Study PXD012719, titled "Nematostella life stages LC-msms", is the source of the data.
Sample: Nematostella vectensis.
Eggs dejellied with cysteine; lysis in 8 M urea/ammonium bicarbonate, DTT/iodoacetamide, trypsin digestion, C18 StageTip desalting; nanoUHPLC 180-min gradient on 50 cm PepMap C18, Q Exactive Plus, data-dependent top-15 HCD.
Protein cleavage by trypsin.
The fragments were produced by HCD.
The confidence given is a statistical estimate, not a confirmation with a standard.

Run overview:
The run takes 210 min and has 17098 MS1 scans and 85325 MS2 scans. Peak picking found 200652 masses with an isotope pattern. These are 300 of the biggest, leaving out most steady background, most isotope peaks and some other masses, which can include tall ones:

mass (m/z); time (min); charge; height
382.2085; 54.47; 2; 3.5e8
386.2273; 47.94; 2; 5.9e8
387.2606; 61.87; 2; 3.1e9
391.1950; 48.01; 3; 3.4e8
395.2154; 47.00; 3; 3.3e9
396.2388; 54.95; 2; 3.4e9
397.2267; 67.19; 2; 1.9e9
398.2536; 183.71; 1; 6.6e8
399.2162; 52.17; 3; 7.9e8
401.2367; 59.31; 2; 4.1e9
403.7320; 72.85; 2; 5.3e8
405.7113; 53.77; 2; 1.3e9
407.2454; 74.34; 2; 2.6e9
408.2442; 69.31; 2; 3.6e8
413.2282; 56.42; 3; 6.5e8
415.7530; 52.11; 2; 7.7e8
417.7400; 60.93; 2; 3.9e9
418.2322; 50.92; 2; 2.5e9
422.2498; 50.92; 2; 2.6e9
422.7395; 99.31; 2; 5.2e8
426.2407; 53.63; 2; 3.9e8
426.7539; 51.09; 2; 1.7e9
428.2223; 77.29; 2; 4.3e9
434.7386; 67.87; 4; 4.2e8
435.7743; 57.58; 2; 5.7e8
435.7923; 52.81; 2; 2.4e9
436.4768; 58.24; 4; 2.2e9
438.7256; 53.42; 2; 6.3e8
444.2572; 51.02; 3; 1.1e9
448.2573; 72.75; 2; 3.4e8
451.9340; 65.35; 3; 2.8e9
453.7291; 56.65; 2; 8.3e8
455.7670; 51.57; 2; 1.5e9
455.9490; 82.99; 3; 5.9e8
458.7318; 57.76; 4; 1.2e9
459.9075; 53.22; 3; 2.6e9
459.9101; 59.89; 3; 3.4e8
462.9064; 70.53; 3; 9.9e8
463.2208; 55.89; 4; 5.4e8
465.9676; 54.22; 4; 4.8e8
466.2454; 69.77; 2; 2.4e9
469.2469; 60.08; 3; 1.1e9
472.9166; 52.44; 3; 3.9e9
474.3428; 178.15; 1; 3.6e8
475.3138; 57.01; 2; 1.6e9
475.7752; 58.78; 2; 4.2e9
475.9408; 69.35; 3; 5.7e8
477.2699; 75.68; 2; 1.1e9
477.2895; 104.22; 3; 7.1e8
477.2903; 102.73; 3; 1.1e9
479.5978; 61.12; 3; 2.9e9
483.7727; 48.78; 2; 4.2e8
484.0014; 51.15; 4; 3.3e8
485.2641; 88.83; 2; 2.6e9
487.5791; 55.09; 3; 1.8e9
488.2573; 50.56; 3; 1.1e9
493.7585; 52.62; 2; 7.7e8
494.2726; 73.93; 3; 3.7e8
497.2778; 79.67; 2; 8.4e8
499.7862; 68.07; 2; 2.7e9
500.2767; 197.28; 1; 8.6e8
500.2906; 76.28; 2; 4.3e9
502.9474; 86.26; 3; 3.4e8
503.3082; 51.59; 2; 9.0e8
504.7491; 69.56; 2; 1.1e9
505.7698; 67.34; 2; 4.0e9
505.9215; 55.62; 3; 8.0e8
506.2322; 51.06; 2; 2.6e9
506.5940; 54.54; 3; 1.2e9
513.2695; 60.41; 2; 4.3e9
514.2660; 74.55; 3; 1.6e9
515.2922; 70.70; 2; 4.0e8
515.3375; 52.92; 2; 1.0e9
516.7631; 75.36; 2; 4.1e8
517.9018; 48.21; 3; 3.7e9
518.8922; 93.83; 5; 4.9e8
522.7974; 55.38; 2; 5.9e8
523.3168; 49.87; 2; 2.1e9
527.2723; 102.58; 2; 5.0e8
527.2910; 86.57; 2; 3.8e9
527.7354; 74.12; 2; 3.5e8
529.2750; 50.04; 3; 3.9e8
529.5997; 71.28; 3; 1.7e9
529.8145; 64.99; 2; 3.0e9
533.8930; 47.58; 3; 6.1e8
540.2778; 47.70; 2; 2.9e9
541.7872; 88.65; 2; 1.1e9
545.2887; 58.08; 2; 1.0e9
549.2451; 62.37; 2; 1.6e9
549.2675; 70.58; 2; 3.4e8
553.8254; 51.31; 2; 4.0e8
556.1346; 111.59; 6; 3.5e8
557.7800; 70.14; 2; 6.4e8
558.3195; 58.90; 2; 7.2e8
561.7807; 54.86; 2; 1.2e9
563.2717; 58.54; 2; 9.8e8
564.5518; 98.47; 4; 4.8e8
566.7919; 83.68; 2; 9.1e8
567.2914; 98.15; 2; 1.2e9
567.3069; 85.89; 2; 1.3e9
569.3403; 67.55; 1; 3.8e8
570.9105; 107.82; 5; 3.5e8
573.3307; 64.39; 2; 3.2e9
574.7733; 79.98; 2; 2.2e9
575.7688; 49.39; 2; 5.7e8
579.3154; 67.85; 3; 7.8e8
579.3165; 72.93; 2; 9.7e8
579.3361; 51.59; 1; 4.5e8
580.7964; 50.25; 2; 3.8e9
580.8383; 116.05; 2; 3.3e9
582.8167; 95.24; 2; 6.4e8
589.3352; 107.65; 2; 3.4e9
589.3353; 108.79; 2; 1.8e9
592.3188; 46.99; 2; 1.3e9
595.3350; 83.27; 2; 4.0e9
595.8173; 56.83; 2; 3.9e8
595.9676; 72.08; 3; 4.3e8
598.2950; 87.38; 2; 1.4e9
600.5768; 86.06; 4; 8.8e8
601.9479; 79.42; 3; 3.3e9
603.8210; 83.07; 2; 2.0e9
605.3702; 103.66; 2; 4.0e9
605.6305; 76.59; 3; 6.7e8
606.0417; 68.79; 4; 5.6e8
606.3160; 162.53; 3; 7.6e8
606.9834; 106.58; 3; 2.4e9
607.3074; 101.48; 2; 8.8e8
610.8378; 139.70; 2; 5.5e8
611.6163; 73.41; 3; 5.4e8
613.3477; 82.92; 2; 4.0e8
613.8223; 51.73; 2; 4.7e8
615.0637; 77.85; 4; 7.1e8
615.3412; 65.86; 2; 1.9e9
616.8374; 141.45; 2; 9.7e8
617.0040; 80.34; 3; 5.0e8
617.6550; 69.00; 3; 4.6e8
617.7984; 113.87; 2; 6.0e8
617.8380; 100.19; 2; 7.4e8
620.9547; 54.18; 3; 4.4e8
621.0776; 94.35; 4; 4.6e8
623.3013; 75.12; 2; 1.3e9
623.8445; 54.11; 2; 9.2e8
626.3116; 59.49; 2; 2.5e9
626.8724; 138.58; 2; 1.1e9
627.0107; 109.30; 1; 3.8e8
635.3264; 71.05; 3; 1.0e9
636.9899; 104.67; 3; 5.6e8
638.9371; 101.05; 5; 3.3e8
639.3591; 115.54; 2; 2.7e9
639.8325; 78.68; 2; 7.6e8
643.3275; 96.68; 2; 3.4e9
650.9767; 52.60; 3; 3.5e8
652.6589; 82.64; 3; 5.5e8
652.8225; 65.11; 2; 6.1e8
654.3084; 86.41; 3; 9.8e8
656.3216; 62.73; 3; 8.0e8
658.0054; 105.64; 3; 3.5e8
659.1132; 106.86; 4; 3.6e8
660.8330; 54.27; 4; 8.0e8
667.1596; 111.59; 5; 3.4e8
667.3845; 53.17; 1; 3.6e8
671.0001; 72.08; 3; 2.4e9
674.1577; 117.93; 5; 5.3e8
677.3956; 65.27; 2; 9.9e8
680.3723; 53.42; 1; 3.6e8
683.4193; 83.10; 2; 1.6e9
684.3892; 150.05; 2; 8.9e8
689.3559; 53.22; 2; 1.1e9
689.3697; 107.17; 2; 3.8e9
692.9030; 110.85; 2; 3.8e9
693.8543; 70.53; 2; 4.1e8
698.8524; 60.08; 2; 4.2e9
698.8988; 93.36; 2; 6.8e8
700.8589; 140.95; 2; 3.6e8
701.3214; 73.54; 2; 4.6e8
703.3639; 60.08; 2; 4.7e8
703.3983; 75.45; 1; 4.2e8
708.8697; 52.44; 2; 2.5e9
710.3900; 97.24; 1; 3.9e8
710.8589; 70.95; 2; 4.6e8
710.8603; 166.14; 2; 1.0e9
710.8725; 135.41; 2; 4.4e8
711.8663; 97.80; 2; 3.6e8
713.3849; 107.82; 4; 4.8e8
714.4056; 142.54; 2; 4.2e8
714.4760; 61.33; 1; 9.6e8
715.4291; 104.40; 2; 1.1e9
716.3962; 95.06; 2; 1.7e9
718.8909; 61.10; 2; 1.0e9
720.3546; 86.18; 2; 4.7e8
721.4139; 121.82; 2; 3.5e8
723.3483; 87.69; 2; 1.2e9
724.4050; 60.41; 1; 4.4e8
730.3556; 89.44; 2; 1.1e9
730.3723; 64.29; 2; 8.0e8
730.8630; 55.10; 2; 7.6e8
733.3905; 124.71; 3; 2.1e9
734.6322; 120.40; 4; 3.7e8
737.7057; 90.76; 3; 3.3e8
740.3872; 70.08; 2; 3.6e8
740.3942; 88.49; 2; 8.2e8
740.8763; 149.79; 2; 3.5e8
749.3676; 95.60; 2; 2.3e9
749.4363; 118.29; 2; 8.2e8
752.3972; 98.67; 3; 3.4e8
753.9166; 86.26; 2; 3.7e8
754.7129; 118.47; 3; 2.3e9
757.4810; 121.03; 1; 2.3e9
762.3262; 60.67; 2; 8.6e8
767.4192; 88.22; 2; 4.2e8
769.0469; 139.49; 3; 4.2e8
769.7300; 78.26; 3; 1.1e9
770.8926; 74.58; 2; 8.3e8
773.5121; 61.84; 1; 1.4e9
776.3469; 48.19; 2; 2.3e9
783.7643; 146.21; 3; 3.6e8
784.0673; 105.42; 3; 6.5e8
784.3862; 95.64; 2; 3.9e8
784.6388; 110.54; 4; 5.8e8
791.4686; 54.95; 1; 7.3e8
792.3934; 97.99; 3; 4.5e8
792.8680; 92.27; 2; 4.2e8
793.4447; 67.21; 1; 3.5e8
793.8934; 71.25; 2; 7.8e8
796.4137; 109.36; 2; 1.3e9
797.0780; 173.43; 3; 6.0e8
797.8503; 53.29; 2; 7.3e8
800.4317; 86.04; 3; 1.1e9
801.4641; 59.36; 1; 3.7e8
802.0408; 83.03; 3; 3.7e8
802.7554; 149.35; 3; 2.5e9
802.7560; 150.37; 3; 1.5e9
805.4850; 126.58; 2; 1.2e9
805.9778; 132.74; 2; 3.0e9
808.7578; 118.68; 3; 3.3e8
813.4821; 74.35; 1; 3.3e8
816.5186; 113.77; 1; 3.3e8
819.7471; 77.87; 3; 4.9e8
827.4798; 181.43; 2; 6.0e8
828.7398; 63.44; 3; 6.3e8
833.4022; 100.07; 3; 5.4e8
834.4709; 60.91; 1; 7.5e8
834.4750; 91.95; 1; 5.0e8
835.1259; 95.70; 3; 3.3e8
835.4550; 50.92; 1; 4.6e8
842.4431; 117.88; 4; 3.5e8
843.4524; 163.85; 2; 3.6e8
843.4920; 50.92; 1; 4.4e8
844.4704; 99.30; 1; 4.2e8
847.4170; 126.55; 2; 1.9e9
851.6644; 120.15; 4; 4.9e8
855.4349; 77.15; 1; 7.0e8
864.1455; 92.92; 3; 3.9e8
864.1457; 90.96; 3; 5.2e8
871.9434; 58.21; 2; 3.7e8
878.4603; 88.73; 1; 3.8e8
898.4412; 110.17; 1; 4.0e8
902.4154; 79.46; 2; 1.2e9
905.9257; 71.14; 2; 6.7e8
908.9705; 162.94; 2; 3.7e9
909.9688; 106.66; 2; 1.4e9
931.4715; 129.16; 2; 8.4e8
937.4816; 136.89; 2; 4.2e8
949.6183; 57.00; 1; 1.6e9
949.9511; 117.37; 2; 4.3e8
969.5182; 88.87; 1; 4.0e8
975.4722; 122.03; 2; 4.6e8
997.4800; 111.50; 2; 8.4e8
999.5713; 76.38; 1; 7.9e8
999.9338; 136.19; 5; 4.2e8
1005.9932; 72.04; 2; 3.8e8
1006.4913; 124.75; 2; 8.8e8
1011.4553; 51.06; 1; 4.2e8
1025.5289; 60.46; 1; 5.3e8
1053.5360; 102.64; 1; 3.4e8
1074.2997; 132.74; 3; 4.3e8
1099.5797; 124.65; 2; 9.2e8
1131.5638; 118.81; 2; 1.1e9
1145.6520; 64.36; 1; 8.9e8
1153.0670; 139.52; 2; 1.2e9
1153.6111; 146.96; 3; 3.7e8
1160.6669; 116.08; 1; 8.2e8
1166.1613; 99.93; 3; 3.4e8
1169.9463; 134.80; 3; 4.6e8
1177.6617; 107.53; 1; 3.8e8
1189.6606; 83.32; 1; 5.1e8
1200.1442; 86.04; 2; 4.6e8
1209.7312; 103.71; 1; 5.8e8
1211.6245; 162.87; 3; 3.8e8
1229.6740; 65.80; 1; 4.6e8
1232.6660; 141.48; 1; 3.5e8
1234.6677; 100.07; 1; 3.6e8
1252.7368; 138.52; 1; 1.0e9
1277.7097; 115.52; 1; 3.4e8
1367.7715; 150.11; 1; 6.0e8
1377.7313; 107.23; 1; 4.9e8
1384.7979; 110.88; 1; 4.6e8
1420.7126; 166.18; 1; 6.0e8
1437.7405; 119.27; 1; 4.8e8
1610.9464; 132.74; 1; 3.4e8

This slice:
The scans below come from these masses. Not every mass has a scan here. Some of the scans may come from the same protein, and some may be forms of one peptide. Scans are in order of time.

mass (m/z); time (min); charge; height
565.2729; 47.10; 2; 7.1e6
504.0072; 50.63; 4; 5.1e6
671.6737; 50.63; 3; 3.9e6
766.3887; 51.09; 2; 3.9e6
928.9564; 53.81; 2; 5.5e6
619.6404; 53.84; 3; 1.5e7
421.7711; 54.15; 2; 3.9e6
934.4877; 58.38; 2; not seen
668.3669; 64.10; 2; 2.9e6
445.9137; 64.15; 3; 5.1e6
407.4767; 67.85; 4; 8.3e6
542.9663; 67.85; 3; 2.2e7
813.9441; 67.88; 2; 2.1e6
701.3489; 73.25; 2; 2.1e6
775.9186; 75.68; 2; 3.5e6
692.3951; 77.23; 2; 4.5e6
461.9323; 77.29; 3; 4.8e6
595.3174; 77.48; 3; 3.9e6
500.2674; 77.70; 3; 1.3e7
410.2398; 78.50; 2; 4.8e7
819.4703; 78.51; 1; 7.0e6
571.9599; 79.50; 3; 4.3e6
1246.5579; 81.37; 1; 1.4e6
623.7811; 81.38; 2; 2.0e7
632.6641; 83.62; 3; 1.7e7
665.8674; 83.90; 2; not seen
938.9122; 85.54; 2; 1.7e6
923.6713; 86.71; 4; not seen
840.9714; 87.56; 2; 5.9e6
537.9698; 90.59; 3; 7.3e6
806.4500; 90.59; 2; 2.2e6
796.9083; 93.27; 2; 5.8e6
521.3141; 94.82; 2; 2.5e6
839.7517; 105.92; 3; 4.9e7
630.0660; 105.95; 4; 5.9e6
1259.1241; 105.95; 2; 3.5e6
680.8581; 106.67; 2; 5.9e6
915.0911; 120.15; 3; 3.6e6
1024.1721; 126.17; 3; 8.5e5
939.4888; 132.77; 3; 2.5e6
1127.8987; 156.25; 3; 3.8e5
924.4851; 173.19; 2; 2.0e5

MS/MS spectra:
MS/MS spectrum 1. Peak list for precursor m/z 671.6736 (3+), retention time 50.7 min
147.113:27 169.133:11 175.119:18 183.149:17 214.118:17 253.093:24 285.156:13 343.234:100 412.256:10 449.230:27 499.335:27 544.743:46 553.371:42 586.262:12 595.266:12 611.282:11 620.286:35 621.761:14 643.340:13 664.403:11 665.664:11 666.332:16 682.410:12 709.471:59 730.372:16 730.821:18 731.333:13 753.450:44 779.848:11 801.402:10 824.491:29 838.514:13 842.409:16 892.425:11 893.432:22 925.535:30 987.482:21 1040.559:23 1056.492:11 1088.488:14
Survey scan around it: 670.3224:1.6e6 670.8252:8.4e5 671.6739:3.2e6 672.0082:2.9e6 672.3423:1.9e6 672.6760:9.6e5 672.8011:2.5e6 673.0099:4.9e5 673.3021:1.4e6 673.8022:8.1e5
Fragment ions: 147.113 y1 +K; 343.234 y3 +PV; 553.371 y5 +PI; 682.410 y6 +E; 753.450 y7 +A; 824.491 y8 +A; 925.535 y9 +T; 1040.559 y10 +D; 842.409 b7; 1088.488 b9 +MD; 544.743 b9++; 595.266 b10++ +T; 730.821 b13++ +AAE; 664.403 y6-H2O; 586.262 b10-H2O++; 665.664 parent-H2O+++
Best match: RKQEEGNMDTAAEPIPVK (0.99)

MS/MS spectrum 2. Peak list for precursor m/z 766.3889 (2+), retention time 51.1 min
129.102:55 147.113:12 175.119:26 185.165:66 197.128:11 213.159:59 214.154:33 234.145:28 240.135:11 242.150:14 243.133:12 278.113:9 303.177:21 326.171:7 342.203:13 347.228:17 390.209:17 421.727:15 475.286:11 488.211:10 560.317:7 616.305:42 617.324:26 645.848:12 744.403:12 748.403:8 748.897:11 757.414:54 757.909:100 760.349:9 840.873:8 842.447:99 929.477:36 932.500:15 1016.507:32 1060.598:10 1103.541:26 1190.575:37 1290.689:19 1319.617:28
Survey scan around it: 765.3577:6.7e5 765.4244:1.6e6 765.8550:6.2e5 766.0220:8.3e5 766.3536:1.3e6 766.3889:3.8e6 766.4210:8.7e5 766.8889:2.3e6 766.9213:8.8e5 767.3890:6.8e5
Fragment ions: 175.119 y1 +R; 303.177 y2 +Q; 390.209 y3 +S; 560.317 y5 +GL; 842.447 y8 +PQG; 421.727 y8++; 929.477 y9 +S; 1016.507 y10 +S; 1103.541 y11 +S; 1190.575 y12 +S; 1319.617 y13 +E; 213.159 b2 +VL; 342.203 b3 +E; 185.165 a2; 243.133 int LE
Best match: VLESSSSPQGGLSQR (0.99)

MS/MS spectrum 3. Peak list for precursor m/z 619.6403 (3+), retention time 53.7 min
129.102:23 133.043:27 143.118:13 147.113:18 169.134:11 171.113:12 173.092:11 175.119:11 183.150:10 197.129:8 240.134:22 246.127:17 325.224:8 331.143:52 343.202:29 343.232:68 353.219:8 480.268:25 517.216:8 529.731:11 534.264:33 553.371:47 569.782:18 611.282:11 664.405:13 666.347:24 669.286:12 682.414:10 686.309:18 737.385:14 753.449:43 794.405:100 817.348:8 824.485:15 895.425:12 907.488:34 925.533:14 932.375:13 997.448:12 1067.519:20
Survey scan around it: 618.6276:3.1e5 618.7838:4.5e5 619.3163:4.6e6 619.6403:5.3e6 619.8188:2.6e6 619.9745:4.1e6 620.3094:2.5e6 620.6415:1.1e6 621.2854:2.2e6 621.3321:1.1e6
Compared with scan 1, the neutral mass is about 156.10 Da lighter. Shared peaks include that scan's y1, y3, y5, y6, y7, y8 and y9. Shifted by that mass, divided by the ion's charge: scan 1's b7 to 686.309 (b6 here), b9 to 932.375 (b8 here), b10++ to 517.216 (b9++ here).
Fragment ions: 147.113 y1 +K; 343.232 y3 +PV; 553.371 y5 +PI; 682.414 y6 +E; 753.449 y7 +A; 824.485 y8 +A; 925.533 y9 +T; 686.309 b6; 817.348 b7 +M; 932.375 b8 +D; 517.216 b9++ +T; 129.102 y1-H2O; 325.224 y3-H2O; 664.405 y6-H2O; 240.134 b2-NH3; 669.286 b6-NH3
Best match: KQEEGNMDTAAEPIPVK (0.99)

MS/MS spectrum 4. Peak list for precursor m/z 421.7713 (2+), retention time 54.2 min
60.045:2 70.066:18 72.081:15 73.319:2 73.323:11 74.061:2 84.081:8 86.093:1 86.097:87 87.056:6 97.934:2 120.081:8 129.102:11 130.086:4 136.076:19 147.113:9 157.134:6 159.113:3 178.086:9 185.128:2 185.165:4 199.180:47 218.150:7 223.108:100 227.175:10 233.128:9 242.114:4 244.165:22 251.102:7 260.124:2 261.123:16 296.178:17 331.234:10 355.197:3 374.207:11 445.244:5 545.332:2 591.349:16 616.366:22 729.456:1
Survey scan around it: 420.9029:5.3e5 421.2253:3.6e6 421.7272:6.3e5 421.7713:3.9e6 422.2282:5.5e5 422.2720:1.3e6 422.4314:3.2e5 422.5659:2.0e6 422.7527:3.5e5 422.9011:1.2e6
Fragment ions: 147.113 y1 +K; 244.165 y2 +P; 545.332 y5 +STL; 616.366 y6 +A; 729.456 y7 +I; 227.175 b2 +LI; 129.102 y1-H2O; 130.086 y1-NH3; 199.180 a2; 157.134 int IA-CO; 185.128 int IA; 242.114 int AST-H2O; 260.124 int AST; 60.045 immonium S; 70.066 immonium P; 74.061 immonium T; 84.081 immonium K-NH3; 86.097 immonium L/I
Best match: LIASTLPK (0.99)

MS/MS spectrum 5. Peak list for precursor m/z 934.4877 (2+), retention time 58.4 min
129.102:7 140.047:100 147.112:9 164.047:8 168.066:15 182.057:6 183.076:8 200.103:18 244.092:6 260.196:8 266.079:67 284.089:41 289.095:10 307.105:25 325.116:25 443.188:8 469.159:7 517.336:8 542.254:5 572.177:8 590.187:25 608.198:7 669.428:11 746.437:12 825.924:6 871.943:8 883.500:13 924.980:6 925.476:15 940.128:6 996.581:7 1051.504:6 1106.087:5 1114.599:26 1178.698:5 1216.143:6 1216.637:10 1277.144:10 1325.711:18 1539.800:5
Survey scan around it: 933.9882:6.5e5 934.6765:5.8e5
Fragment ions: 147.112 y1 +K; 260.196 y2 +L; 517.336 y5 +GSL; 746.437 y7 +TQ; 883.500 y8 +H; 996.581 y9 +L; 1325.711 y12 +SNQ; 1539.800 y14 +DV; 200.103 b2 +AQ; 443.188 b4 +QD; 542.254 b5 +V; 129.102 y1-H2O; 825.924 y15-NH3++; 183.076 b2-NH3; 924.980 parent-H2O++; 925.476 parent-NH3++
Best match: AQQDVSNQLHTQGSLLK via the M+1 peak (0.99)

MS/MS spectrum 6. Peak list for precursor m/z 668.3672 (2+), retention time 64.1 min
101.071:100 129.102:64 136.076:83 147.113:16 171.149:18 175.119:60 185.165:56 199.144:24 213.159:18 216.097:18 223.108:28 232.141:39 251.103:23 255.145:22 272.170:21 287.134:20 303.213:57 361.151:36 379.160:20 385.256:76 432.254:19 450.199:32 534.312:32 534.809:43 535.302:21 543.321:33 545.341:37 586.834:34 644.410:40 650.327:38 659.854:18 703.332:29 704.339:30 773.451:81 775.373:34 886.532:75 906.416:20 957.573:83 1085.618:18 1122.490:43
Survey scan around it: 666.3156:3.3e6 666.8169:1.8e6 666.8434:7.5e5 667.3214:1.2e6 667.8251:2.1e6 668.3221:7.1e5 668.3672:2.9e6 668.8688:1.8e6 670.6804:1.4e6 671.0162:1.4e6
Fragment ions: 175.119 y1 +R; 303.213 y2 +K; 432.254 y3 +E; 545.341 y4 +L; 644.410 y5 +V; 773.451 y6 +E; 886.532 y7 +L; 957.573 y8 +A; 1085.618 y9 +Q; 543.321 y9++; 586.834 y10++ +S; 251.103 b2 +YS; 379.160 b3 +Q; 450.199 b4 +A; 534.312 y9-H2O++; 534.809 y9-NH3++; 361.151 b3-H2O; 223.108 a2; 659.854 parent-NH3++; 185.165 int VL-CO; 213.159 int VL; 216.097 int SQ; 287.134 int SQA; 101.071 immonium Q; 136.076 immonium Y
Best match: YSQALEVLEKR (0.99)

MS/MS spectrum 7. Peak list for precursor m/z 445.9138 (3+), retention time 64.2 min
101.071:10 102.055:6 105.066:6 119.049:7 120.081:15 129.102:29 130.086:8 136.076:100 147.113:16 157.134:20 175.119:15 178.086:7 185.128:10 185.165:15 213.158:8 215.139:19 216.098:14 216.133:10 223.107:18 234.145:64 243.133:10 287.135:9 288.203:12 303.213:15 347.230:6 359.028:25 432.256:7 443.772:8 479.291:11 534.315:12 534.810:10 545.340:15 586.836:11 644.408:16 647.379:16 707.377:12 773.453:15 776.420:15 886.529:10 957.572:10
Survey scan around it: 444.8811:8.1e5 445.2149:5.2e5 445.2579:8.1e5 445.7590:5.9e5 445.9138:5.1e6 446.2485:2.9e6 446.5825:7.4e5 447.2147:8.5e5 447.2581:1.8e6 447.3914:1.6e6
The same neutral mass as scan 6, at another charge and at about the same time. Recurring here: that scan's y2, y3, y4, y5, y6, y7, y8 and y10++.
Fragment ions: 175.119 y1 +R; 303.213 y2 +K; 432.256 y3 +E; 545.340 y4 +L; 644.408 y5 +V; 773.453 y6 +E; 886.529 y7 +L; 443.772 y7++; 957.572 y8 +A; 479.291 y8++; 586.836 y10++ +SQ; 534.315 y9-H2O++; 534.810 y9-NH3++; 223.107 a2; 157.134 int AL-CO; 185.128 int AL; 185.165 int VL-CO; 213.158 int VL; 215.139 int LE-CO; 216.098 int SQ; 243.133 int LE; 287.135 int SQA; 101.071 immonium Q; 102.055 immonium E; 136.076 immonium Y
Best match: YSQALEVLEKR (0.99)

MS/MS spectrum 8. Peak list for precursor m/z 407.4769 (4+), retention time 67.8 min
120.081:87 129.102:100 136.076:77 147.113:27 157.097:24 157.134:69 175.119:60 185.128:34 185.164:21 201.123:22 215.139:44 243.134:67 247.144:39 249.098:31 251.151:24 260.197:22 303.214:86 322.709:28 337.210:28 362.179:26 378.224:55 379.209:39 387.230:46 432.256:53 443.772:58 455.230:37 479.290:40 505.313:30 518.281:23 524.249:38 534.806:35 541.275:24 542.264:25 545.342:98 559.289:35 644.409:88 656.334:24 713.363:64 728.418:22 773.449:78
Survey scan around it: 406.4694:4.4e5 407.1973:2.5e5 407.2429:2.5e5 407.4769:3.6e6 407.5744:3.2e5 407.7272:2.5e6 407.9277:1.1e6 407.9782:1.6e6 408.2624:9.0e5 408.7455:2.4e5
Compared with scan 6, the neutral mass is about 291.16 Da heavier. Recurring here: scan 6's y1, y2, y3, y4, y5 and y6. Shifted by that mass: that scan's b2 to 542.264 (b4 here).
Fragment ions: 175.119 y1 +R; 303.214 y2 +K; 432.256 y3 +E; 545.342 y4 +L; 644.409 y5 +V; 322.709 y5++; 773.449 y6 +E; 387.230 y6++; 443.772 y7++ +L; 479.290 y8++ +A; 455.230 b3 +KYY; 542.264 b4 +S; 378.224 y6-H2O++; 534.806 y9-NH3++; 524.249 b4-H2O; 362.179 b6-H2O++; 157.134 int AL-CO; 185.128 int AL; 215.139 int LE-CO; 243.134 int LE; 136.076 immonium Y
Best match: KYYSQALEVLEKR (0.99)

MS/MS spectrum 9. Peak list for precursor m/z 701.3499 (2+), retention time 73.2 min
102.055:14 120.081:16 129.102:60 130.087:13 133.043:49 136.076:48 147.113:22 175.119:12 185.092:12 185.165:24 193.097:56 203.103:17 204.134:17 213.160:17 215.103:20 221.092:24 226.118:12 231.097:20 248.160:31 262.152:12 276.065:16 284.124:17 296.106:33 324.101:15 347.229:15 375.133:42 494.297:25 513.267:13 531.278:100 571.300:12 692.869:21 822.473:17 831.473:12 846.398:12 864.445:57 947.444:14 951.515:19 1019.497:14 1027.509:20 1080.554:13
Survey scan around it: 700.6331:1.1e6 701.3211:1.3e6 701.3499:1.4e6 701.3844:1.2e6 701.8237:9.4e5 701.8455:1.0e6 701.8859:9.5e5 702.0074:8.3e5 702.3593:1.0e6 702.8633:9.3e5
Fragment ions: 147.113 y1 +K; 248.160 y2 +T; 347.229 y3 +V; 494.297 y4 +F; 822.473 y7 +NTI; 951.515 y8 +E; 1080.554 y9 +E; 221.092 b2 +GY; 129.102 y1-H2O; 130.087 y1-NH3; 193.097 a2; 102.055 immonium E; 120.081 immonium F; 136.076 immonium Y
Best match: GYTEENTIFVTK (0.99)

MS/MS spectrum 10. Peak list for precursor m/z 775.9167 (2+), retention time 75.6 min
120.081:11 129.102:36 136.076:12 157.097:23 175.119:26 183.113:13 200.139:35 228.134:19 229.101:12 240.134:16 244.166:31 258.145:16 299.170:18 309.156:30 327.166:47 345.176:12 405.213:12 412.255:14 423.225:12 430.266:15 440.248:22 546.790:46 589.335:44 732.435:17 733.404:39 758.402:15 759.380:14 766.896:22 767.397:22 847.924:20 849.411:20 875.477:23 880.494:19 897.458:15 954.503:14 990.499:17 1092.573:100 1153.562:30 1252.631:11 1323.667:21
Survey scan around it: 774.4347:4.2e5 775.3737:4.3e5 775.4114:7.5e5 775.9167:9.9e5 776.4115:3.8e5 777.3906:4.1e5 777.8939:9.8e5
Fragment ions: 244.166 y2 +PK; 589.335 y5 +PTF; 880.494 y7 +YK; 1092.573 y9 +PD; 546.790 y9++; 157.097 b2 +GV; 258.145 b3 +T; 345.176 b4 +S; 240.134 b3-H2O; 327.166 b4-H2O; 440.248 b5-H2O; 129.102 a2; 120.081 immonium F; 136.076 immonium Y
Best match: GVTSLPDYKPTFPK via the M+1 peak (0.99)

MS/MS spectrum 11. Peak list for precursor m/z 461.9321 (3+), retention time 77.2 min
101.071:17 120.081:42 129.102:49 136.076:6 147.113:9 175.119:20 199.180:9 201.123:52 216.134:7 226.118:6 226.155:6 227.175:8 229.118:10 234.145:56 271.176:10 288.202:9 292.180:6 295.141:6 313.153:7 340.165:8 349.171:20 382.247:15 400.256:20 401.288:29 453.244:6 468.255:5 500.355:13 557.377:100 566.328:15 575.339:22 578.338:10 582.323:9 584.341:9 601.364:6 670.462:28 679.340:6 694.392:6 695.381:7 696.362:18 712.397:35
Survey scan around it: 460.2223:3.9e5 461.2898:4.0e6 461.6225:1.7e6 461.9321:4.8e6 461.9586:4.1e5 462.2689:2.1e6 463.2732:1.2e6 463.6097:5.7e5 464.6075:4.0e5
Fragment ions: 147.113 y1 +K; 234.145 y2 +S; 349.171 y3 +D; 575.339 y5 +LI; 578.338 y10++; 229.118 b2 +DL; 582.323 b5 +KPQ; 696.362 b6 +N; 129.102 y1-H2O; 216.134 y2-H2O; 679.340 b6-NH3; 201.123 a2; 453.244 int PQNL; 468.255 int KPQN; 566.328 int PQNLL; 101.071 immonium Q
Best match: DLKPQNLLIDSK (0.99)

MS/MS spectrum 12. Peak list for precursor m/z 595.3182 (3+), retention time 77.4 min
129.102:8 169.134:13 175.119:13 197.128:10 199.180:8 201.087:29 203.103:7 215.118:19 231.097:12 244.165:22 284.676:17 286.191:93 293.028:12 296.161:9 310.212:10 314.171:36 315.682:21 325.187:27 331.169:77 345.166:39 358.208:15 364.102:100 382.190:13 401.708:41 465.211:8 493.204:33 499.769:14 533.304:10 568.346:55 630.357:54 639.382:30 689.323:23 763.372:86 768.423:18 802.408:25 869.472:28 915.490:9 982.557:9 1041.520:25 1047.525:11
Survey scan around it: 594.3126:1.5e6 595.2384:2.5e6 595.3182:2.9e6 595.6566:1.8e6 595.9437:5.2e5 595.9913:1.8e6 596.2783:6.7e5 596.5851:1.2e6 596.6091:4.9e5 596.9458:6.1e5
Fragment ions: 175.119 y1 +R; 533.304 y5; 630.357 y6 +P; 315.682 y6++; 1041.520 b9
Best match: IRLEVEDEGIPSTAVR (0.85); IRLEVEEDGIPSTAVR (0.05)
Two adjacent residues could be the other way round.

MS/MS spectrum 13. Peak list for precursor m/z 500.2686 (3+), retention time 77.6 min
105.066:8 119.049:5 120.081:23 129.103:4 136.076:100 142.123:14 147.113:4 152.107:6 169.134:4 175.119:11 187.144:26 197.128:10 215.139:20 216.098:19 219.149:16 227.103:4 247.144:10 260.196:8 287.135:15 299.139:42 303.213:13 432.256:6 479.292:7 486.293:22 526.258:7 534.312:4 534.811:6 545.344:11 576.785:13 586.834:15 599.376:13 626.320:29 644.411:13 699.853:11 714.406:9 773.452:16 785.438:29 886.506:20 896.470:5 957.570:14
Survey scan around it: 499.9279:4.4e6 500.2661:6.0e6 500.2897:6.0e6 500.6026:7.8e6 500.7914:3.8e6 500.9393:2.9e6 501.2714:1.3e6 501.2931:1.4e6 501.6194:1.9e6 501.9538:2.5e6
Compared with scan 8, this peptide measures about 128.09 Da lighter. Recurring here: scan 8's y1, y2, y3, y4, y5, y6 and y8++.
Fragment ions: 175.119 y1 +R; 303.213 y2 +K; 432.256 y3 +E; 545.344 y4 +L; 644.411 y5 +V; 773.452 y6 +E; 957.570 y8 +AL; 479.292 y8++; 586.834 y10++ +SQ; 534.312 y9-H2O++; 534.811 y9-NH3++; 299.139 a2; 216.098 int SQ; 287.135 int SQA; 136.076 immonium Y
Best match: YYSQALEVLEKR (0.99)

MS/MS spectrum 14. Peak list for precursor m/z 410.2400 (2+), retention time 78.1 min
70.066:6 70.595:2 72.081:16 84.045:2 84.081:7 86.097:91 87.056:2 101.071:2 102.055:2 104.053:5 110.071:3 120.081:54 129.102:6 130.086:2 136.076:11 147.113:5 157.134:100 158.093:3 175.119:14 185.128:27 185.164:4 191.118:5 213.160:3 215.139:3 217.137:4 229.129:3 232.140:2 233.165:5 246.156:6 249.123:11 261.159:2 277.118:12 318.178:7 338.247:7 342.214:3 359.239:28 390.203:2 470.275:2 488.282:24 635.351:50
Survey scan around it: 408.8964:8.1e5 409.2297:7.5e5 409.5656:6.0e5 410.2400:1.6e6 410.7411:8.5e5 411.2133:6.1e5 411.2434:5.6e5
Fragment ions: 175.119 y1 +R; 246.156 y2 +A; 359.239 y3 +L; 488.282 y4 +E; 635.351 y5 +F; 318.178 y5++; 185.128 b2 +AL; 158.093 y1-NH3; 229.129 y2-NH3; 342.214 y3-NH3; 470.275 y4-H2O; 157.134 a2; 233.165 int LF-CO; 249.123 int FE-CO; 261.159 int LF; 277.118 int FE; 390.203 int LFE; 84.045 immonium E-H2O; 86.097 immonium L/I; 102.055 immonium E; 120.081 immonium F
Best match: ALFELAR (0.99)

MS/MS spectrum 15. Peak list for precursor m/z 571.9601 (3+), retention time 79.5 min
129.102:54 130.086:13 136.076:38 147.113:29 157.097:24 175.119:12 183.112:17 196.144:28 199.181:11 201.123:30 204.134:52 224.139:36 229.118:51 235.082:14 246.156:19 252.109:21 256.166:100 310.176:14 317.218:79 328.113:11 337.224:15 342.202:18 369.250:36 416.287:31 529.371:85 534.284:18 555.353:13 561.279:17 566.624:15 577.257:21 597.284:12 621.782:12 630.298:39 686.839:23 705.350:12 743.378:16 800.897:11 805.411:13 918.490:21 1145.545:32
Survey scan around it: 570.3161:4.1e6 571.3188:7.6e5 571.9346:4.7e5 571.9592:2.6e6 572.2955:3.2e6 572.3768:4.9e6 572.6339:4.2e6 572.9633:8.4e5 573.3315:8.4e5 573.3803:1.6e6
Fragment ions: 175.119 y1 +R; 246.156 y2 +A; 577.257 y5 +SDE; 705.350 y6 +K; 1145.545 y10; 630.298 y11++ +N; 686.839 y12++ +I; 743.378 y13++ +I; 800.897 y14++ +D; 229.118 b2 +ID; 342.202 b3 +I; 621.782 y11-NH3++; 201.123 a2; 328.113 int PDD
Best match: IDIINPDDLKSDEAR (0.99)

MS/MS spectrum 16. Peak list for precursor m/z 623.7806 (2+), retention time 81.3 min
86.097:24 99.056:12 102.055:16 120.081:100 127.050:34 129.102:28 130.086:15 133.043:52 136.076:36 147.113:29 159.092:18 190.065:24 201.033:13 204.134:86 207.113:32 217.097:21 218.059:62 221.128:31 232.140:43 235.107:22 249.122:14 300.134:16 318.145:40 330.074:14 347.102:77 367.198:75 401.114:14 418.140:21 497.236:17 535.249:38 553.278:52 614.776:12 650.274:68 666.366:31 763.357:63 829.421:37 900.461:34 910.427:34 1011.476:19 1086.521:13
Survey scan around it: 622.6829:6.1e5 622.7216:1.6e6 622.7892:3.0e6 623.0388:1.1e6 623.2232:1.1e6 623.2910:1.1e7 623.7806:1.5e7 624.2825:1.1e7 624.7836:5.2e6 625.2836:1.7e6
Fragment ions: 147.113 y1 +K; 204.134 y2 +G; 367.198 y3 +Y; 553.278 y4 +W; 666.366 y5 +L; 829.421 y6 +Y; 900.461 y7 +A; 1086.521 y9 +GE; 218.059 b2 +C[Carbamidomethyl]G; 347.102 b3 +E; 418.140 b4 +A; 129.102 y1-H2O; 130.086 y1-NH3; 535.249 y9-NH3++; 133.043 a1; 190.065 a2; 614.776 parent-H2O++; 207.113 int AY-CO; 235.107 int AY; 86.097 immonium L/I; 102.055 immonium E; 136.076 immonium Y; 159.092 immonium W
Best match: C[Carbamidomethyl]GEAYLWYGK (0.99)

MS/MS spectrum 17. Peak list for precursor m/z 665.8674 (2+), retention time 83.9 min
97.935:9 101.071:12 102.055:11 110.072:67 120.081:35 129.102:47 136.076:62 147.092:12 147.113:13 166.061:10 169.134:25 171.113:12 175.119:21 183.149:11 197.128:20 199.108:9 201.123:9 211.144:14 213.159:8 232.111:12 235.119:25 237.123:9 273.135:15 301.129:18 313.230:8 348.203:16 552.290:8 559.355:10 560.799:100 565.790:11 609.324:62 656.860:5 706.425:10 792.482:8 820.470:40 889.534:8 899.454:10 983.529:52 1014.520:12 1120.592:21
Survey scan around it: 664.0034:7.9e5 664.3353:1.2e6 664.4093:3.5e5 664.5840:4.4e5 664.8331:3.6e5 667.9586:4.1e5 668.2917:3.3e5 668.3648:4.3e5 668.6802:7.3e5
Fragment ions: 175.119 y1 +R; 559.355 y5; 706.425 y6 +F; 820.470 y7 +N; 983.529 y8 +Y; 1120.592 y9 +H; 560.799 y9++; 609.324 y10++ +P; 211.144 b2 +IP; 348.203 b3 +H; 552.290 y9-NH3++; 183.149 a2; 656.860 parent-H2O++; 235.119 int PH; 273.135 int HY-CO; 301.129 int HY; 110.072 immonium H; 120.081 immonium F; 136.076 immonium Y
Best match: IPHYNFGTLLR (0.99)

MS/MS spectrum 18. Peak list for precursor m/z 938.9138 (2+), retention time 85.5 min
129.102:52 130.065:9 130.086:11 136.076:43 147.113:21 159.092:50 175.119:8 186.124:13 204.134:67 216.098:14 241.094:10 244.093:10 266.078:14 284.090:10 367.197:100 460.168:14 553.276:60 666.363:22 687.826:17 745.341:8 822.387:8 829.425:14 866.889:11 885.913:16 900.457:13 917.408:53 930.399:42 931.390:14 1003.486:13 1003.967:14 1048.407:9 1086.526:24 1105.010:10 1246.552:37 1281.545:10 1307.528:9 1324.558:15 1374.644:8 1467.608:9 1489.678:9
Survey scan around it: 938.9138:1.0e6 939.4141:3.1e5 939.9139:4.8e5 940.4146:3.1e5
Against scan 16, the neutral mass is about 630.27 Da heavier. Shared peaks include that scan's y1, y2, y3, y4, y5, y6, y7 and y9. Moved by the same mass: that scan's b4 to 1048.407 (b9 here).
Fragment ions: 147.113 y1 +K; 204.134 y2 +G; 367.197 y3 +Y; 553.276 y4 +W; 666.363 y5 +L; 829.425 y6 +Y; 900.457 y7 +A; 1086.526 y9 +GE; 1246.552 y10 +C[Carbamidomethyl]; 1374.644 y11 +K; 687.826 y11++; 1489.678 y12 +D; 745.341 y12++; 866.889 y14++ +NE; 1048.407 b9; 1324.558 b11 +YL; 129.102 y1-H2O; 130.086 y1-NH3; 186.124 y2-H2O; 241.094 b2-H2O; 1307.528 b11-NH3; 930.399 parent-NH3++; 216.098 int NE-CO; 244.093 int NE; 136.076 immonium Y; 159.092 immonium W
Best match: [Carbamyl]-TNEDKC[Carbamidomethyl]GEAYLWYGK (0.85); none of these (0.15)

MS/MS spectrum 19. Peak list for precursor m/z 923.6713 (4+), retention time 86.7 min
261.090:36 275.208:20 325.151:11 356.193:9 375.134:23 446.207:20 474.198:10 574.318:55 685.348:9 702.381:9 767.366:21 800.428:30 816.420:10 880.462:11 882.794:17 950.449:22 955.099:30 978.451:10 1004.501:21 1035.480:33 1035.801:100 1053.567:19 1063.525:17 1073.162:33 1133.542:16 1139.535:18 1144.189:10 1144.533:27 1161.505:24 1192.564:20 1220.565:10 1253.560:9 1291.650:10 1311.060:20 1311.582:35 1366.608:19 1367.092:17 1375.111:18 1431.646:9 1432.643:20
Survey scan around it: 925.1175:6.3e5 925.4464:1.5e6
Fragment ions: 275.208 y2 +KK; 574.318 y5 +PSD; 702.381 y7 +GA; 816.420 y8 +N; 1004.501 y10 +ST; 1133.542 y11 +E; 1220.565 y12 +S; 1161.505 y22++; 1253.560 y24++ +AI; 1311.060 y25++ +D; 1375.111 y26++ +Q; 1431.646 y27++ +L; 978.451 y28+++ +A; 1035.480 y30+++ +GN; 1073.162 y31+++ +L; 1144.189 y34+++ +GGV; 261.090 b2 +ME; 375.134 b4 +GG; 474.198 b5 +V; 685.348 y7-NH3; 1366.608 y26-NH3++; 446.207 a5; 356.193 int LGNA; 1144.533 y34+++ 13C
Best match: MEGGVLGNALQDAIDEKGDQNGEESESTNGAPSDKK via the M+1 peak (0.80); MEGGVLGN[Deamidated]ALQDAIDEKGDQNGEESESTNGAPSDKK (0.10)
Either deamidation, or the instrument picked a heavier isotope.

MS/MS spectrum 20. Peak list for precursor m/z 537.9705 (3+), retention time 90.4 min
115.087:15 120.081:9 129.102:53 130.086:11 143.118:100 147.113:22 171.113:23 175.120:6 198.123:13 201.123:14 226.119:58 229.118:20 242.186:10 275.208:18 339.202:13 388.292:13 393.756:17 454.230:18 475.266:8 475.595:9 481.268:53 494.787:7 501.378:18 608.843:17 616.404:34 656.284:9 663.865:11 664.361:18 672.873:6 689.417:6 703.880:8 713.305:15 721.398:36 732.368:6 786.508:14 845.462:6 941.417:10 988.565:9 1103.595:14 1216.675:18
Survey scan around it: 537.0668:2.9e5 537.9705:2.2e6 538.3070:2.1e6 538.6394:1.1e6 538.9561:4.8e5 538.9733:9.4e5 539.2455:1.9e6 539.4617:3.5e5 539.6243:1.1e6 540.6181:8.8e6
Fragment ions: 147.113 y1 +K; 275.208 y2 +K; 388.292 y3 +L; 501.378 y4 +L; 616.404 y5 +D; 786.508 y7 +GL; 393.756 y7++; 988.565 y9 +SD; 494.787 y9++; 1103.595 y10 +D; 1216.675 y11 +L; 608.843 y11++; 672.873 y12++ +Q; 721.398 y13++ +P; 481.268 y13+++; 171.113 b2 +AV; 129.102 y1-H2O; 130.086 y1-NH3; 663.865 y12-H2O++; 664.361 y12-NH3++; 143.118 a2; 198.123 int PQ-CO; 201.123 int LD-CO; 226.119 int PQ; 229.118 int LD; 242.186 int LK; 339.202 int PQL; 454.230 int PQLD; 656.284 int PQLDSD
Best match: AVPQLDSDGLDLLKK (0.99)

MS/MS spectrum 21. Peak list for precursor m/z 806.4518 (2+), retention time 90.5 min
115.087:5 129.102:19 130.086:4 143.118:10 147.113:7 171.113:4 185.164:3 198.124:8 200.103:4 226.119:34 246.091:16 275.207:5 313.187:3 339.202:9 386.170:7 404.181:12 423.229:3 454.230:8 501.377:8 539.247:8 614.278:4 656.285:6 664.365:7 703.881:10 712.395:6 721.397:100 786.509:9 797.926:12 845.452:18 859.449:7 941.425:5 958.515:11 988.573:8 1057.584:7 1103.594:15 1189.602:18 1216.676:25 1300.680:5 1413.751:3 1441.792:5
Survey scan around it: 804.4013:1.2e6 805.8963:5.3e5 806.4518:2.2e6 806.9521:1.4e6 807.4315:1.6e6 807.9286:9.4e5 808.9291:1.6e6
The same neutral mass as scan 20, at another charge and at about the same time. Shared peaks include scan 20's y1, y2, y4, y7, y9, y10, y11 and y13++.
Fragment ions: 147.113 y1 +K; 275.207 y2 +K; 501.377 y4 +LL; 786.509 y7 +GLD; 988.573 y9 +SD; 1103.594 y10 +D; 1216.676 y11 +L; 1441.792 y13 +PQ; 721.397 y13++; 171.113 b2 +AV; 129.102 y1-H2O; 130.086 y1-NH3; 664.365 y12-NH3++; 712.395 y13-H2O++; 143.118 a2; 198.124 int PQ-CO; 226.119 int PQ; 339.202 int PQL; 454.230 int PQLD; 656.285 int PQLDSD
Best match: AVPQLDSDGLDLLKK (0.99)

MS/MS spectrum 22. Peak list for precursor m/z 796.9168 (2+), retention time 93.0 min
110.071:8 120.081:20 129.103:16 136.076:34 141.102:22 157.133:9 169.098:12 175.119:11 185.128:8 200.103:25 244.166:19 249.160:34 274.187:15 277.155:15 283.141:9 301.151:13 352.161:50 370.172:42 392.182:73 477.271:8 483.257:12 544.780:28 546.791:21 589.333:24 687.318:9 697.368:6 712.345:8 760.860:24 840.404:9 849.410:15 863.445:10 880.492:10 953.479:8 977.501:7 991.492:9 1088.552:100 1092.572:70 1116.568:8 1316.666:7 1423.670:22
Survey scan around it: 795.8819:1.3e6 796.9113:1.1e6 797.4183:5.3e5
Fragment ions: 244.166 y2 +PK; 589.333 y5 +PTF; 880.492 y7 +YK; 1092.572 y9 +PD; 546.791 y9++; 697.368 y12++ +TSL; 200.103 b2 +[Carbamyl]-GV; 301.151 b3 +T; 129.103 y1-H2O; 977.501 y8-H2O; 283.141 b3-H2O; 370.172 b4-H2O; 483.257 b5-H2O; 120.081 immonium F; 136.076 immonium Y
Best match: [Carbamyl]-GVTSLPDYKPTFPK (0.35); none of these (0.65)

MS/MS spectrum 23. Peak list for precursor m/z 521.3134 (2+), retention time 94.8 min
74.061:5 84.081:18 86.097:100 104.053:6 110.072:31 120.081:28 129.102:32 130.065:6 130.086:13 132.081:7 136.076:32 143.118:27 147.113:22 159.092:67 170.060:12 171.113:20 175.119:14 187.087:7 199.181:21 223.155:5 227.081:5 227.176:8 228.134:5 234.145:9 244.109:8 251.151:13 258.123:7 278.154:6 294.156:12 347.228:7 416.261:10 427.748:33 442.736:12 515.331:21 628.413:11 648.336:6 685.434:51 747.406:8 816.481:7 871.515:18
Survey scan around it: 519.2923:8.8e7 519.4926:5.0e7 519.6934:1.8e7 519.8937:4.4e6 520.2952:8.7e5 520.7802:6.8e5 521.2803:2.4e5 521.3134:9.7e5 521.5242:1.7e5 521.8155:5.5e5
Fragment ions: 175.119 y1 +R; 416.261 y3 +QI; 515.331 y4 +V; 628.413 y5 +L; 685.434 y6 +G; 871.515 y7 +W; 171.113 b2 +VA; 427.748 y7-NH3++; 143.118 a2; 228.134 int VQ; 244.109 int WG; 258.123 int AW; 86.097 immonium L/I; 159.092 immonium W
Best match: VAWGLVQIR (0.99)

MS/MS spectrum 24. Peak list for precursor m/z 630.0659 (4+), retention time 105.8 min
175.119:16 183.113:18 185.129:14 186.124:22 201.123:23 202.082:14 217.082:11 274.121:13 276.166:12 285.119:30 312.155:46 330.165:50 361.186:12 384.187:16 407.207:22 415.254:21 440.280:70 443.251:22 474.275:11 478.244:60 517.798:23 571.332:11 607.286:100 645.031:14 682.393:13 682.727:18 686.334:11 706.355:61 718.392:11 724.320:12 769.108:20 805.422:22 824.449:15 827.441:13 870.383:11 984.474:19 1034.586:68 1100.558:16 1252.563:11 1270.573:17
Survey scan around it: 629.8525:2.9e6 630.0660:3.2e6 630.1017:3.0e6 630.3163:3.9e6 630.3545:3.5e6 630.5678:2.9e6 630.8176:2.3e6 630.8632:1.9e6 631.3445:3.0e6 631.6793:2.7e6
Fragment ions: 175.119 y1 +R; 276.166 y2 +T; 407.207 y3 +M; 478.244 y4 +A; 607.286 y5 +E; 706.355 y6 +V; 805.422 y7 +V; 201.123 b2 +IS; 330.165 b3 +E; 443.251 b4 +I; 183.113 b2-H2O; 312.155 b3-H2O; 415.254 a4; 217.082 int SE
Best match: ISEIPEEEKEQIGTEVVEAMTR (0.90)

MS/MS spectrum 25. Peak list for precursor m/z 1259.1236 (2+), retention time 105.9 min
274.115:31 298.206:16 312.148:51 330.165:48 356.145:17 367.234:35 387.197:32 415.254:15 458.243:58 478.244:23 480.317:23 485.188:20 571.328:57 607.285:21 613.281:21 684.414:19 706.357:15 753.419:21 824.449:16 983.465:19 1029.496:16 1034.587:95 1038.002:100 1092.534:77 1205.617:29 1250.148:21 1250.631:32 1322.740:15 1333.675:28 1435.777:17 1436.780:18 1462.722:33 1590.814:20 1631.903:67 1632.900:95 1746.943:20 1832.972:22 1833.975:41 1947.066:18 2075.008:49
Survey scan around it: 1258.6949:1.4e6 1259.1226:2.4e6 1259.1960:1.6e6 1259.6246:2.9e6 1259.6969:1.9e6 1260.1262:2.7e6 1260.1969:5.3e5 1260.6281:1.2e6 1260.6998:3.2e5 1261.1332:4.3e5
The same neutral mass as scan 24, at another charge and at about the same time. Recurring here: that scan's b3, y4, y5 and y6.
Fragment ions: 478.244 y4; 607.285 y5 +E; 706.357 y6 +V; 1092.534 y10; 1205.617 y11 +I; 1333.675 y12 +Q; 1462.722 y13 +E; 1590.814 y14 +K; 2075.008 y18; 1038.002 y18++; 330.165 b3 +ISE; 1029.496 y18-NH3++; 356.145 int PEE; 485.188 int PEEE; 613.281 int PEEEK
Best match: ISEIPEEEKEQIGTEVVEAMTR (0.90)
Probably mixed in: AIIC[Carbamidomethyl]IISNPVNSTVPIASEVYKK (2+), giving 458.243 b4; 571.328 b5; 684.414 b6; 753.419 y6; 824.449 y7; 1034.587 y9; 1435.777 y13; 1631.903 y15; 1832.972 y17

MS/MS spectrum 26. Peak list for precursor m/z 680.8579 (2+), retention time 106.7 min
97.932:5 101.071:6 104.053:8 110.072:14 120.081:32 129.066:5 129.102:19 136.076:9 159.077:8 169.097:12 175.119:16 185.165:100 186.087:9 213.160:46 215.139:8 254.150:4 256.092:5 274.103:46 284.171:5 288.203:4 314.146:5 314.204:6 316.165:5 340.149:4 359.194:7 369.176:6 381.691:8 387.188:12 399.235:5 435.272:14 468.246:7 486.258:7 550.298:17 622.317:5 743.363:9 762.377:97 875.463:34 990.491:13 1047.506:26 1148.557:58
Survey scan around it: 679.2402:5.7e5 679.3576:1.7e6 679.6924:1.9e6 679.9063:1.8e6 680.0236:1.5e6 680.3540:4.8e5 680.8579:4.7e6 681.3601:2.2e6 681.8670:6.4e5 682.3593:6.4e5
Fragment ions: 175.119 y1 +R; 288.203 y2 +L; 435.272 y3 +F; 550.298 y4 +D; 762.377 y6 +PD; 381.691 y6++; 875.463 y7 +L; 990.491 y8 +D; 1047.506 y9 +G; 1148.557 y10 +T; 213.160 b2 +VL; 314.204 b3 +T; 486.258 b5 +GD; 622.317 y11-H2O++; 468.246 b5-H2O; 185.165 a2; 159.077 int TG; 215.139 int LT; 256.092 int TGD-H2O; 274.103 int TGD; 387.188 int LTGD; 120.081 immonium F
Best match: VLTGDLPDDFLR (0.99)

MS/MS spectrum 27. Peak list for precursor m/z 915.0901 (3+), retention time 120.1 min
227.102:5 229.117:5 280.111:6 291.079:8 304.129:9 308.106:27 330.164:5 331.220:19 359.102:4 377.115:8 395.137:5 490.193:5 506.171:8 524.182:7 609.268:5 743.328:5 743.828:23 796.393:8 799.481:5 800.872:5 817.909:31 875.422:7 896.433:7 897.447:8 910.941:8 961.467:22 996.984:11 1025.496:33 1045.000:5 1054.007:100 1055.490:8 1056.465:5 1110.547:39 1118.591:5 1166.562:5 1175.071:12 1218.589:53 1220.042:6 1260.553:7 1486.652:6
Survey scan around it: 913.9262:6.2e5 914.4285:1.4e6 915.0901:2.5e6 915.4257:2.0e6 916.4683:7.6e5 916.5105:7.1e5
Fragment ions: 331.220 y2 +RR; 817.909 y13++; 875.422 y14++ +D; 910.941 y15++ +A; 961.467 y16++ +T; 996.984 y17++ +A; 1025.496 y18++ +G; 1054.007 y19++ +G; 1110.547 y20++ +L; 1175.071 y21++ +E; 1218.589 y22++ +S; 308.106 b2 +FC[Carbamidomethyl]; 395.137 b3 +S; 524.182 b4 +E; 1045.000 y19-H2O++; 1166.562 y21-NH3++; 506.171 b4-H2O; 280.111 a2; 330.164 int SEL; 359.102 int C[Carbamidomethyl]SE-H2O; 377.115 int C[Carbamidomethyl]SE; 490.193 int C[Carbamidomethyl]SEL
Best match: FC[Carbamidomethyl]SELGGATADVMC[Carbamidomethyl]PILQFEADRR (0.90)

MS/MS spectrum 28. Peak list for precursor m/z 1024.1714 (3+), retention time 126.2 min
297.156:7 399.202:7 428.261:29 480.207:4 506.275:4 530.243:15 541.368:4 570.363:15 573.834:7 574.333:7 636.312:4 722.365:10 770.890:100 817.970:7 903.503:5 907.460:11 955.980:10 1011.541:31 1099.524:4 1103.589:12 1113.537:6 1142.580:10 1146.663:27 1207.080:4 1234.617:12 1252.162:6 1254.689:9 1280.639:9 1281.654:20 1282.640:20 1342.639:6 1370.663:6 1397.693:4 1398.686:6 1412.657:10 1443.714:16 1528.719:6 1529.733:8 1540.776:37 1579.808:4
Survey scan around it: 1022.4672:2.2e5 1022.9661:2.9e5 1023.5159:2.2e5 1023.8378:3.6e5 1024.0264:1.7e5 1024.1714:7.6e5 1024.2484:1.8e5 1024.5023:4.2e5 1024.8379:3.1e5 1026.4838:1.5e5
Fragment ions: 428.261 y4; 1011.541 y9; 506.275 y9++; 1142.580 y10 +M; 1443.714 y13 +PGF; 722.365 y13++; 1540.776 y14 +P; 770.890 y14++; 907.460 b11; 1103.589 b13 +PV; 1234.617 b14 +M; 1397.693 b15 +Y; 1528.719 b16 +M; 297.156 int PAQ; 399.202 int PPGF; 530.243 int PPGFM; 1398.686 b15 13C; 1529.733 b16 13C
Best match: LSAPAQGPGGAPVMYMPPGFMPMQQVPVGR via the M+2 peak (0.90)

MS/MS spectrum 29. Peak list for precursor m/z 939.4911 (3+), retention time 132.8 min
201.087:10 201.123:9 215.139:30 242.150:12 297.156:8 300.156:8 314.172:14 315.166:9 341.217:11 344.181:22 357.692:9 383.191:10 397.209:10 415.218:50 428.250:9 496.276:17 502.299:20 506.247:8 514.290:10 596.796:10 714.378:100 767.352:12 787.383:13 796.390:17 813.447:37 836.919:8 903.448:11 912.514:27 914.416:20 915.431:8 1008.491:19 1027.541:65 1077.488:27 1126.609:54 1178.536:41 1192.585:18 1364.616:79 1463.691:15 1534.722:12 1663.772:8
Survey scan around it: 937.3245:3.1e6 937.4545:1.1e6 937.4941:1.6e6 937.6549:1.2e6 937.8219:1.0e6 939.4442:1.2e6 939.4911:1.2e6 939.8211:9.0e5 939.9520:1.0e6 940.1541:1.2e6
Fragment ions: 502.299 y4; 714.378 y6 +PD; 357.692 y6++; 813.447 y7 +V; 912.514 y8 +V; 1027.541 y9 +D; 1126.609 y10 +V; 315.166 b3 +VSQ; 428.250 b4 +L; 796.390 b13++; 297.156 b3-H2O; 787.383 b13-H2O++; 836.919 b14-H2O++; 201.123 int TV; 242.150 int QL; 314.172 int VVD; 415.218 int DTVV
Best match: VSQLYDQLNKWDTVVDVVPDVIDR (0.90)

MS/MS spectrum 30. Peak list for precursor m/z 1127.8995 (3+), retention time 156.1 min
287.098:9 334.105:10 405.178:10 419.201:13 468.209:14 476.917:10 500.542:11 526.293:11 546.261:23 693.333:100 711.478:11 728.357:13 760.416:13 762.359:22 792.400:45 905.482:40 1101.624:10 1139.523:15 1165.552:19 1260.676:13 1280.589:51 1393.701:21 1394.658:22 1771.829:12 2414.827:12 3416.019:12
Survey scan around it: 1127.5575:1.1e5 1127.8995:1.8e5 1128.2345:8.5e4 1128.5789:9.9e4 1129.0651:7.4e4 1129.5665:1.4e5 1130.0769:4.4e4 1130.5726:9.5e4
Fragment ions: 546.261 y4; 693.333 y5 +F; 792.400 y6 +V; 905.482 y7 +L; 1165.552 y9 +EM; 1280.589 y10 +D; 762.359 y12-NH3++; 1139.523 y19-NH3++; 468.209 b4-NH3; 728.357 b6-NH3; 405.178 int QEF
Best match: QVQEFIVNKDPSLLDNFLDEMLVFQQDR via the M+1 peak (0.80); none of these (0.20)

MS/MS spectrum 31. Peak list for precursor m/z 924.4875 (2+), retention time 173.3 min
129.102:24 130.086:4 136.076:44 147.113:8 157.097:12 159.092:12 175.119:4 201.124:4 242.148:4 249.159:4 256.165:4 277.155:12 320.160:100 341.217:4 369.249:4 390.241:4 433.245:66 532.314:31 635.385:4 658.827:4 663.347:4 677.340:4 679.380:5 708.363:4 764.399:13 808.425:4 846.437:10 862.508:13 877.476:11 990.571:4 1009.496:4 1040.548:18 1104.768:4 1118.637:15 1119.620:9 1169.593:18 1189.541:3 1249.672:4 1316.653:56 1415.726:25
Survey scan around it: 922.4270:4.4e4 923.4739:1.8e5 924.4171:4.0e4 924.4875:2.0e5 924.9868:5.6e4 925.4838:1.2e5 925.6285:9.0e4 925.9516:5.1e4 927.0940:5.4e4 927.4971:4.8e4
Fragment ions: 147.113 y1 +K; 663.347 y5; 764.399 y6 +T; 877.476 y7 +L; 1040.548 y8 +Y; 1169.593 y9 +E; 1316.653 y10 +F; 658.827 y10++; 1415.726 y11 +V; 708.363 y11++; 846.437 y13++ +YL; 157.097 b1 +[Carbamyl]-L; 320.160 b2 +Y; 433.245 b3 +L; 532.314 b4 +V; 679.380 b5 +F; 808.425 b6 +E; 130.086 y1-NH3; 129.102 a1; 249.159 int YL-CO; 277.155 int YL; 136.076 immonium Y
Best match: [Carbamyl]-LYLVFEYLTC[Carbamidomethyl]DLKK (0.90)

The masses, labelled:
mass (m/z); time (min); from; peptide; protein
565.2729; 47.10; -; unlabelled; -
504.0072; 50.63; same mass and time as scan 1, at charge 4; RKQEEGNMDTAAEPIPVK; Nuclear autoantigenic sperm protein (A7SJG6)
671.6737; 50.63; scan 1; RKQEEGNMDTAAEPIPVK; Nuclear autoantigenic sperm protein (A7SJG6)
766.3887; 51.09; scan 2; VLESSSSPQGGLSQR; Dynactin subunit 2 (A7S251)
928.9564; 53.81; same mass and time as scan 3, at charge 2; KQEEGNMDTAAEPIPVK; Nuclear autoantigenic sperm protein (A7SJG6)
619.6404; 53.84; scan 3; KQEEGNMDTAAEPIPVK; Nuclear autoantigenic sperm protein (A7SJG6)
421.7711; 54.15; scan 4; LIASTLPK; C2 domain-containing protein (A7T4P5)
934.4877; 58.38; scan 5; AQQDVSNQLHTQGSLLK via the M+1 peak; Dynactin subunit 2 (A7S251)
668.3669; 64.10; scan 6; YSQALEVLEKR; Nuclear autoantigenic sperm protein (A7SJG6)
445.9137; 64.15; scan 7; YSQALEVLEKR; Nuclear autoantigenic sperm protein (A7SJG6)
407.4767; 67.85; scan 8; KYYSQALEVLEKR; Nuclear autoantigenic sperm protein (A7SJG6)
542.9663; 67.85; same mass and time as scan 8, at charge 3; KYYSQALEVLEKR; Nuclear autoantigenic sperm protein (A7SJG6)
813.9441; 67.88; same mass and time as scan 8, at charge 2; KYYSQALEVLEKR; Nuclear autoantigenic sperm protein (A7SJG6)
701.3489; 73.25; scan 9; GYTEENTIFVTK; Polysaccharide biosynthesis domain-containing protein (A7RIJ4)
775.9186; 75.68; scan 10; GVTSLPDYKPTFPK via the M+1 peak; Protein kinase domain-containing protein (A7RXS1)
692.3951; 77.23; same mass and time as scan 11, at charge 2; DLKPQNLLIDSK; Protein kinase domain-containing protein (A7RXS1)
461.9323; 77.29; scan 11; DLKPQNLLIDSK; Protein kinase domain-containing protein (A7RXS1)
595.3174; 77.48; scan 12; IRLEVEDEGIPSTAVR; Protein kinase domain-containing protein (A7RXS1)
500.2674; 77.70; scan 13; YYSQALEVLEKR; Nuclear autoantigenic sperm protein (A7SJG6)
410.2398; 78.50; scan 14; ALFELAR; Nuclear autoantigenic sperm protein (A7SJG6)
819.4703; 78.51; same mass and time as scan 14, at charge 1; ALFELAR; Nuclear autoantigenic sperm protein (A7SJG6)
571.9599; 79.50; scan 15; IDIINPDDLKSDEAR; Polysaccharide biosynthesis domain-containing protein (A7RIJ4)
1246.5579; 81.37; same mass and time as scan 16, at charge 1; C[Carbamidomethyl]GEAYLWYGK; Nuclear autoantigenic sperm protein (A7SJG6)
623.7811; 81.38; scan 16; C[Carbamidomethyl]GEAYLWYGK; Nuclear autoantigenic sperm protein (A7SJG6)
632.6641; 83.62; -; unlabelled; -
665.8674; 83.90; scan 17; IPHYNFGTLLR; Polysaccharide biosynthesis domain-containing protein (A7RIJ4)
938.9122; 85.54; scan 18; [Carbamyl]-TNEDKC[Carbamidomethyl]GEAYLWYGK; Nuclear autoantigenic sperm protein (A7SJG6)
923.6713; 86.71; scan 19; MEGGVLGNALQDAIDEKGDQNGEESESTNGAPSDKK via the M+1 peak (uncertain); Nuclear autoantigenic sperm protein (A7SJG6)
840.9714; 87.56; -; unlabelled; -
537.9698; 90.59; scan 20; AVPQLDSDGLDLLKK; Protein kinase domain-containing protein (A7RXS1)
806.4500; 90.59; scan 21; AVPQLDSDGLDLLKK; Protein kinase domain-containing protein (A7RXS1)
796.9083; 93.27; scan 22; [Carbamyl]-GVTSLPDYKPTFPK (only a guess); Protein kinase domain-containing protein (A7RXS1), if the peptide is right
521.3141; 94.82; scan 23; VAWGLVQIR; C2 domain-containing protein (A7T4P5)
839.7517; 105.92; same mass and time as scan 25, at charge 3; ISEIPEEEKEQIGTEVVEAMTR; Nuclear autoantigenic sperm protein (A7SJG6)
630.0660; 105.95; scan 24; ISEIPEEEKEQIGTEVVEAMTR; Nuclear autoantigenic sperm protein (A7SJG6)
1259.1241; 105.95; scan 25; ISEIPEEEKEQIGTEVVEAMTR; Nuclear autoantigenic sperm protein (A7SJG6)
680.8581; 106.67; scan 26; VLTGDLPDDFLR; C2 domain-containing protein (A7T4P5)
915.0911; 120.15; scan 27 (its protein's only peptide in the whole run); FC[Carbamidomethyl]SELGGATADVMC[Carbamidomethyl]PILQFEADRR; V-type proton ATPase subunit (A7SQT8) (rests on one peptide)
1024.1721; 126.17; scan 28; LSAPAQGPGGAPVMYMPPGFMPMQQVPVGR via the M+2 peak; C2 domain-containing protein (A7T4P5)
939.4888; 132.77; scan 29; VSQLYDQLNKWDTVVDVVPDVIDR; Dynactin subunit 2 (A7S251)
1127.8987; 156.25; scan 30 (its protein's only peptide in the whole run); QVQEFIVNKDPSLLDNFLDEMLVFQQDR via the M+1 peak (uncertain); Symplekin/Pta1 N-terminal domain-containing protein (A7STE5), if the peptide is right (rests on one peptide)
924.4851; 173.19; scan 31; [Carbamyl]-LYLVFEYLTC[Carbamidomethyl]DLKK; Protein kinase domain-containing protein (A7RXS1)

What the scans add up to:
- Scans 1, 3, 6, 7, 8, 13, 14, 16, 18, 19, 24 and 25: 10 peptides of Nuclear autoantigenic sperm protein (NEMVEDRAFT_v1g245662, A7SJG6). These scans cover residues 63-120, 141-162, 295-307 and 395-412 of its 449 residues.
- Scans 2, 5 and 29: 3 peptides of Dynactin subunit 2 (NEMVEDRAFT_v1g242304, A7S251). These scans cover residues 161-175, 306-329 and 353-369 of its 403 residues.
- Scans 4, 23, 26 and 28: 4 peptides of C2 domain-containing protein (NEMVEDRAFT_v1g2545, A7T4P5). These scans cover residues 9-50, 99-106 and 127-135 of its 168 residues.
- Scans 9, 15 and 17: 3 peptides of Polysaccharide biosynthesis domain-containing protein (NEMVEDRAFT_v1g36078, A7RIJ4). These scans cover residues 50-64, 78-88 and 94-105 of its 122 residues.
- Scans 10, 11, 12, 20, 21 and 31: 5 peptides of Protein kinase domain-containing protein (NEMVEDRAFT_v1g228964, A7RXS1). These scans cover residues 35-50, 77-90, 127-138, 229-242 and 251-265 of its 307 residues. Scan 22 may belong here too.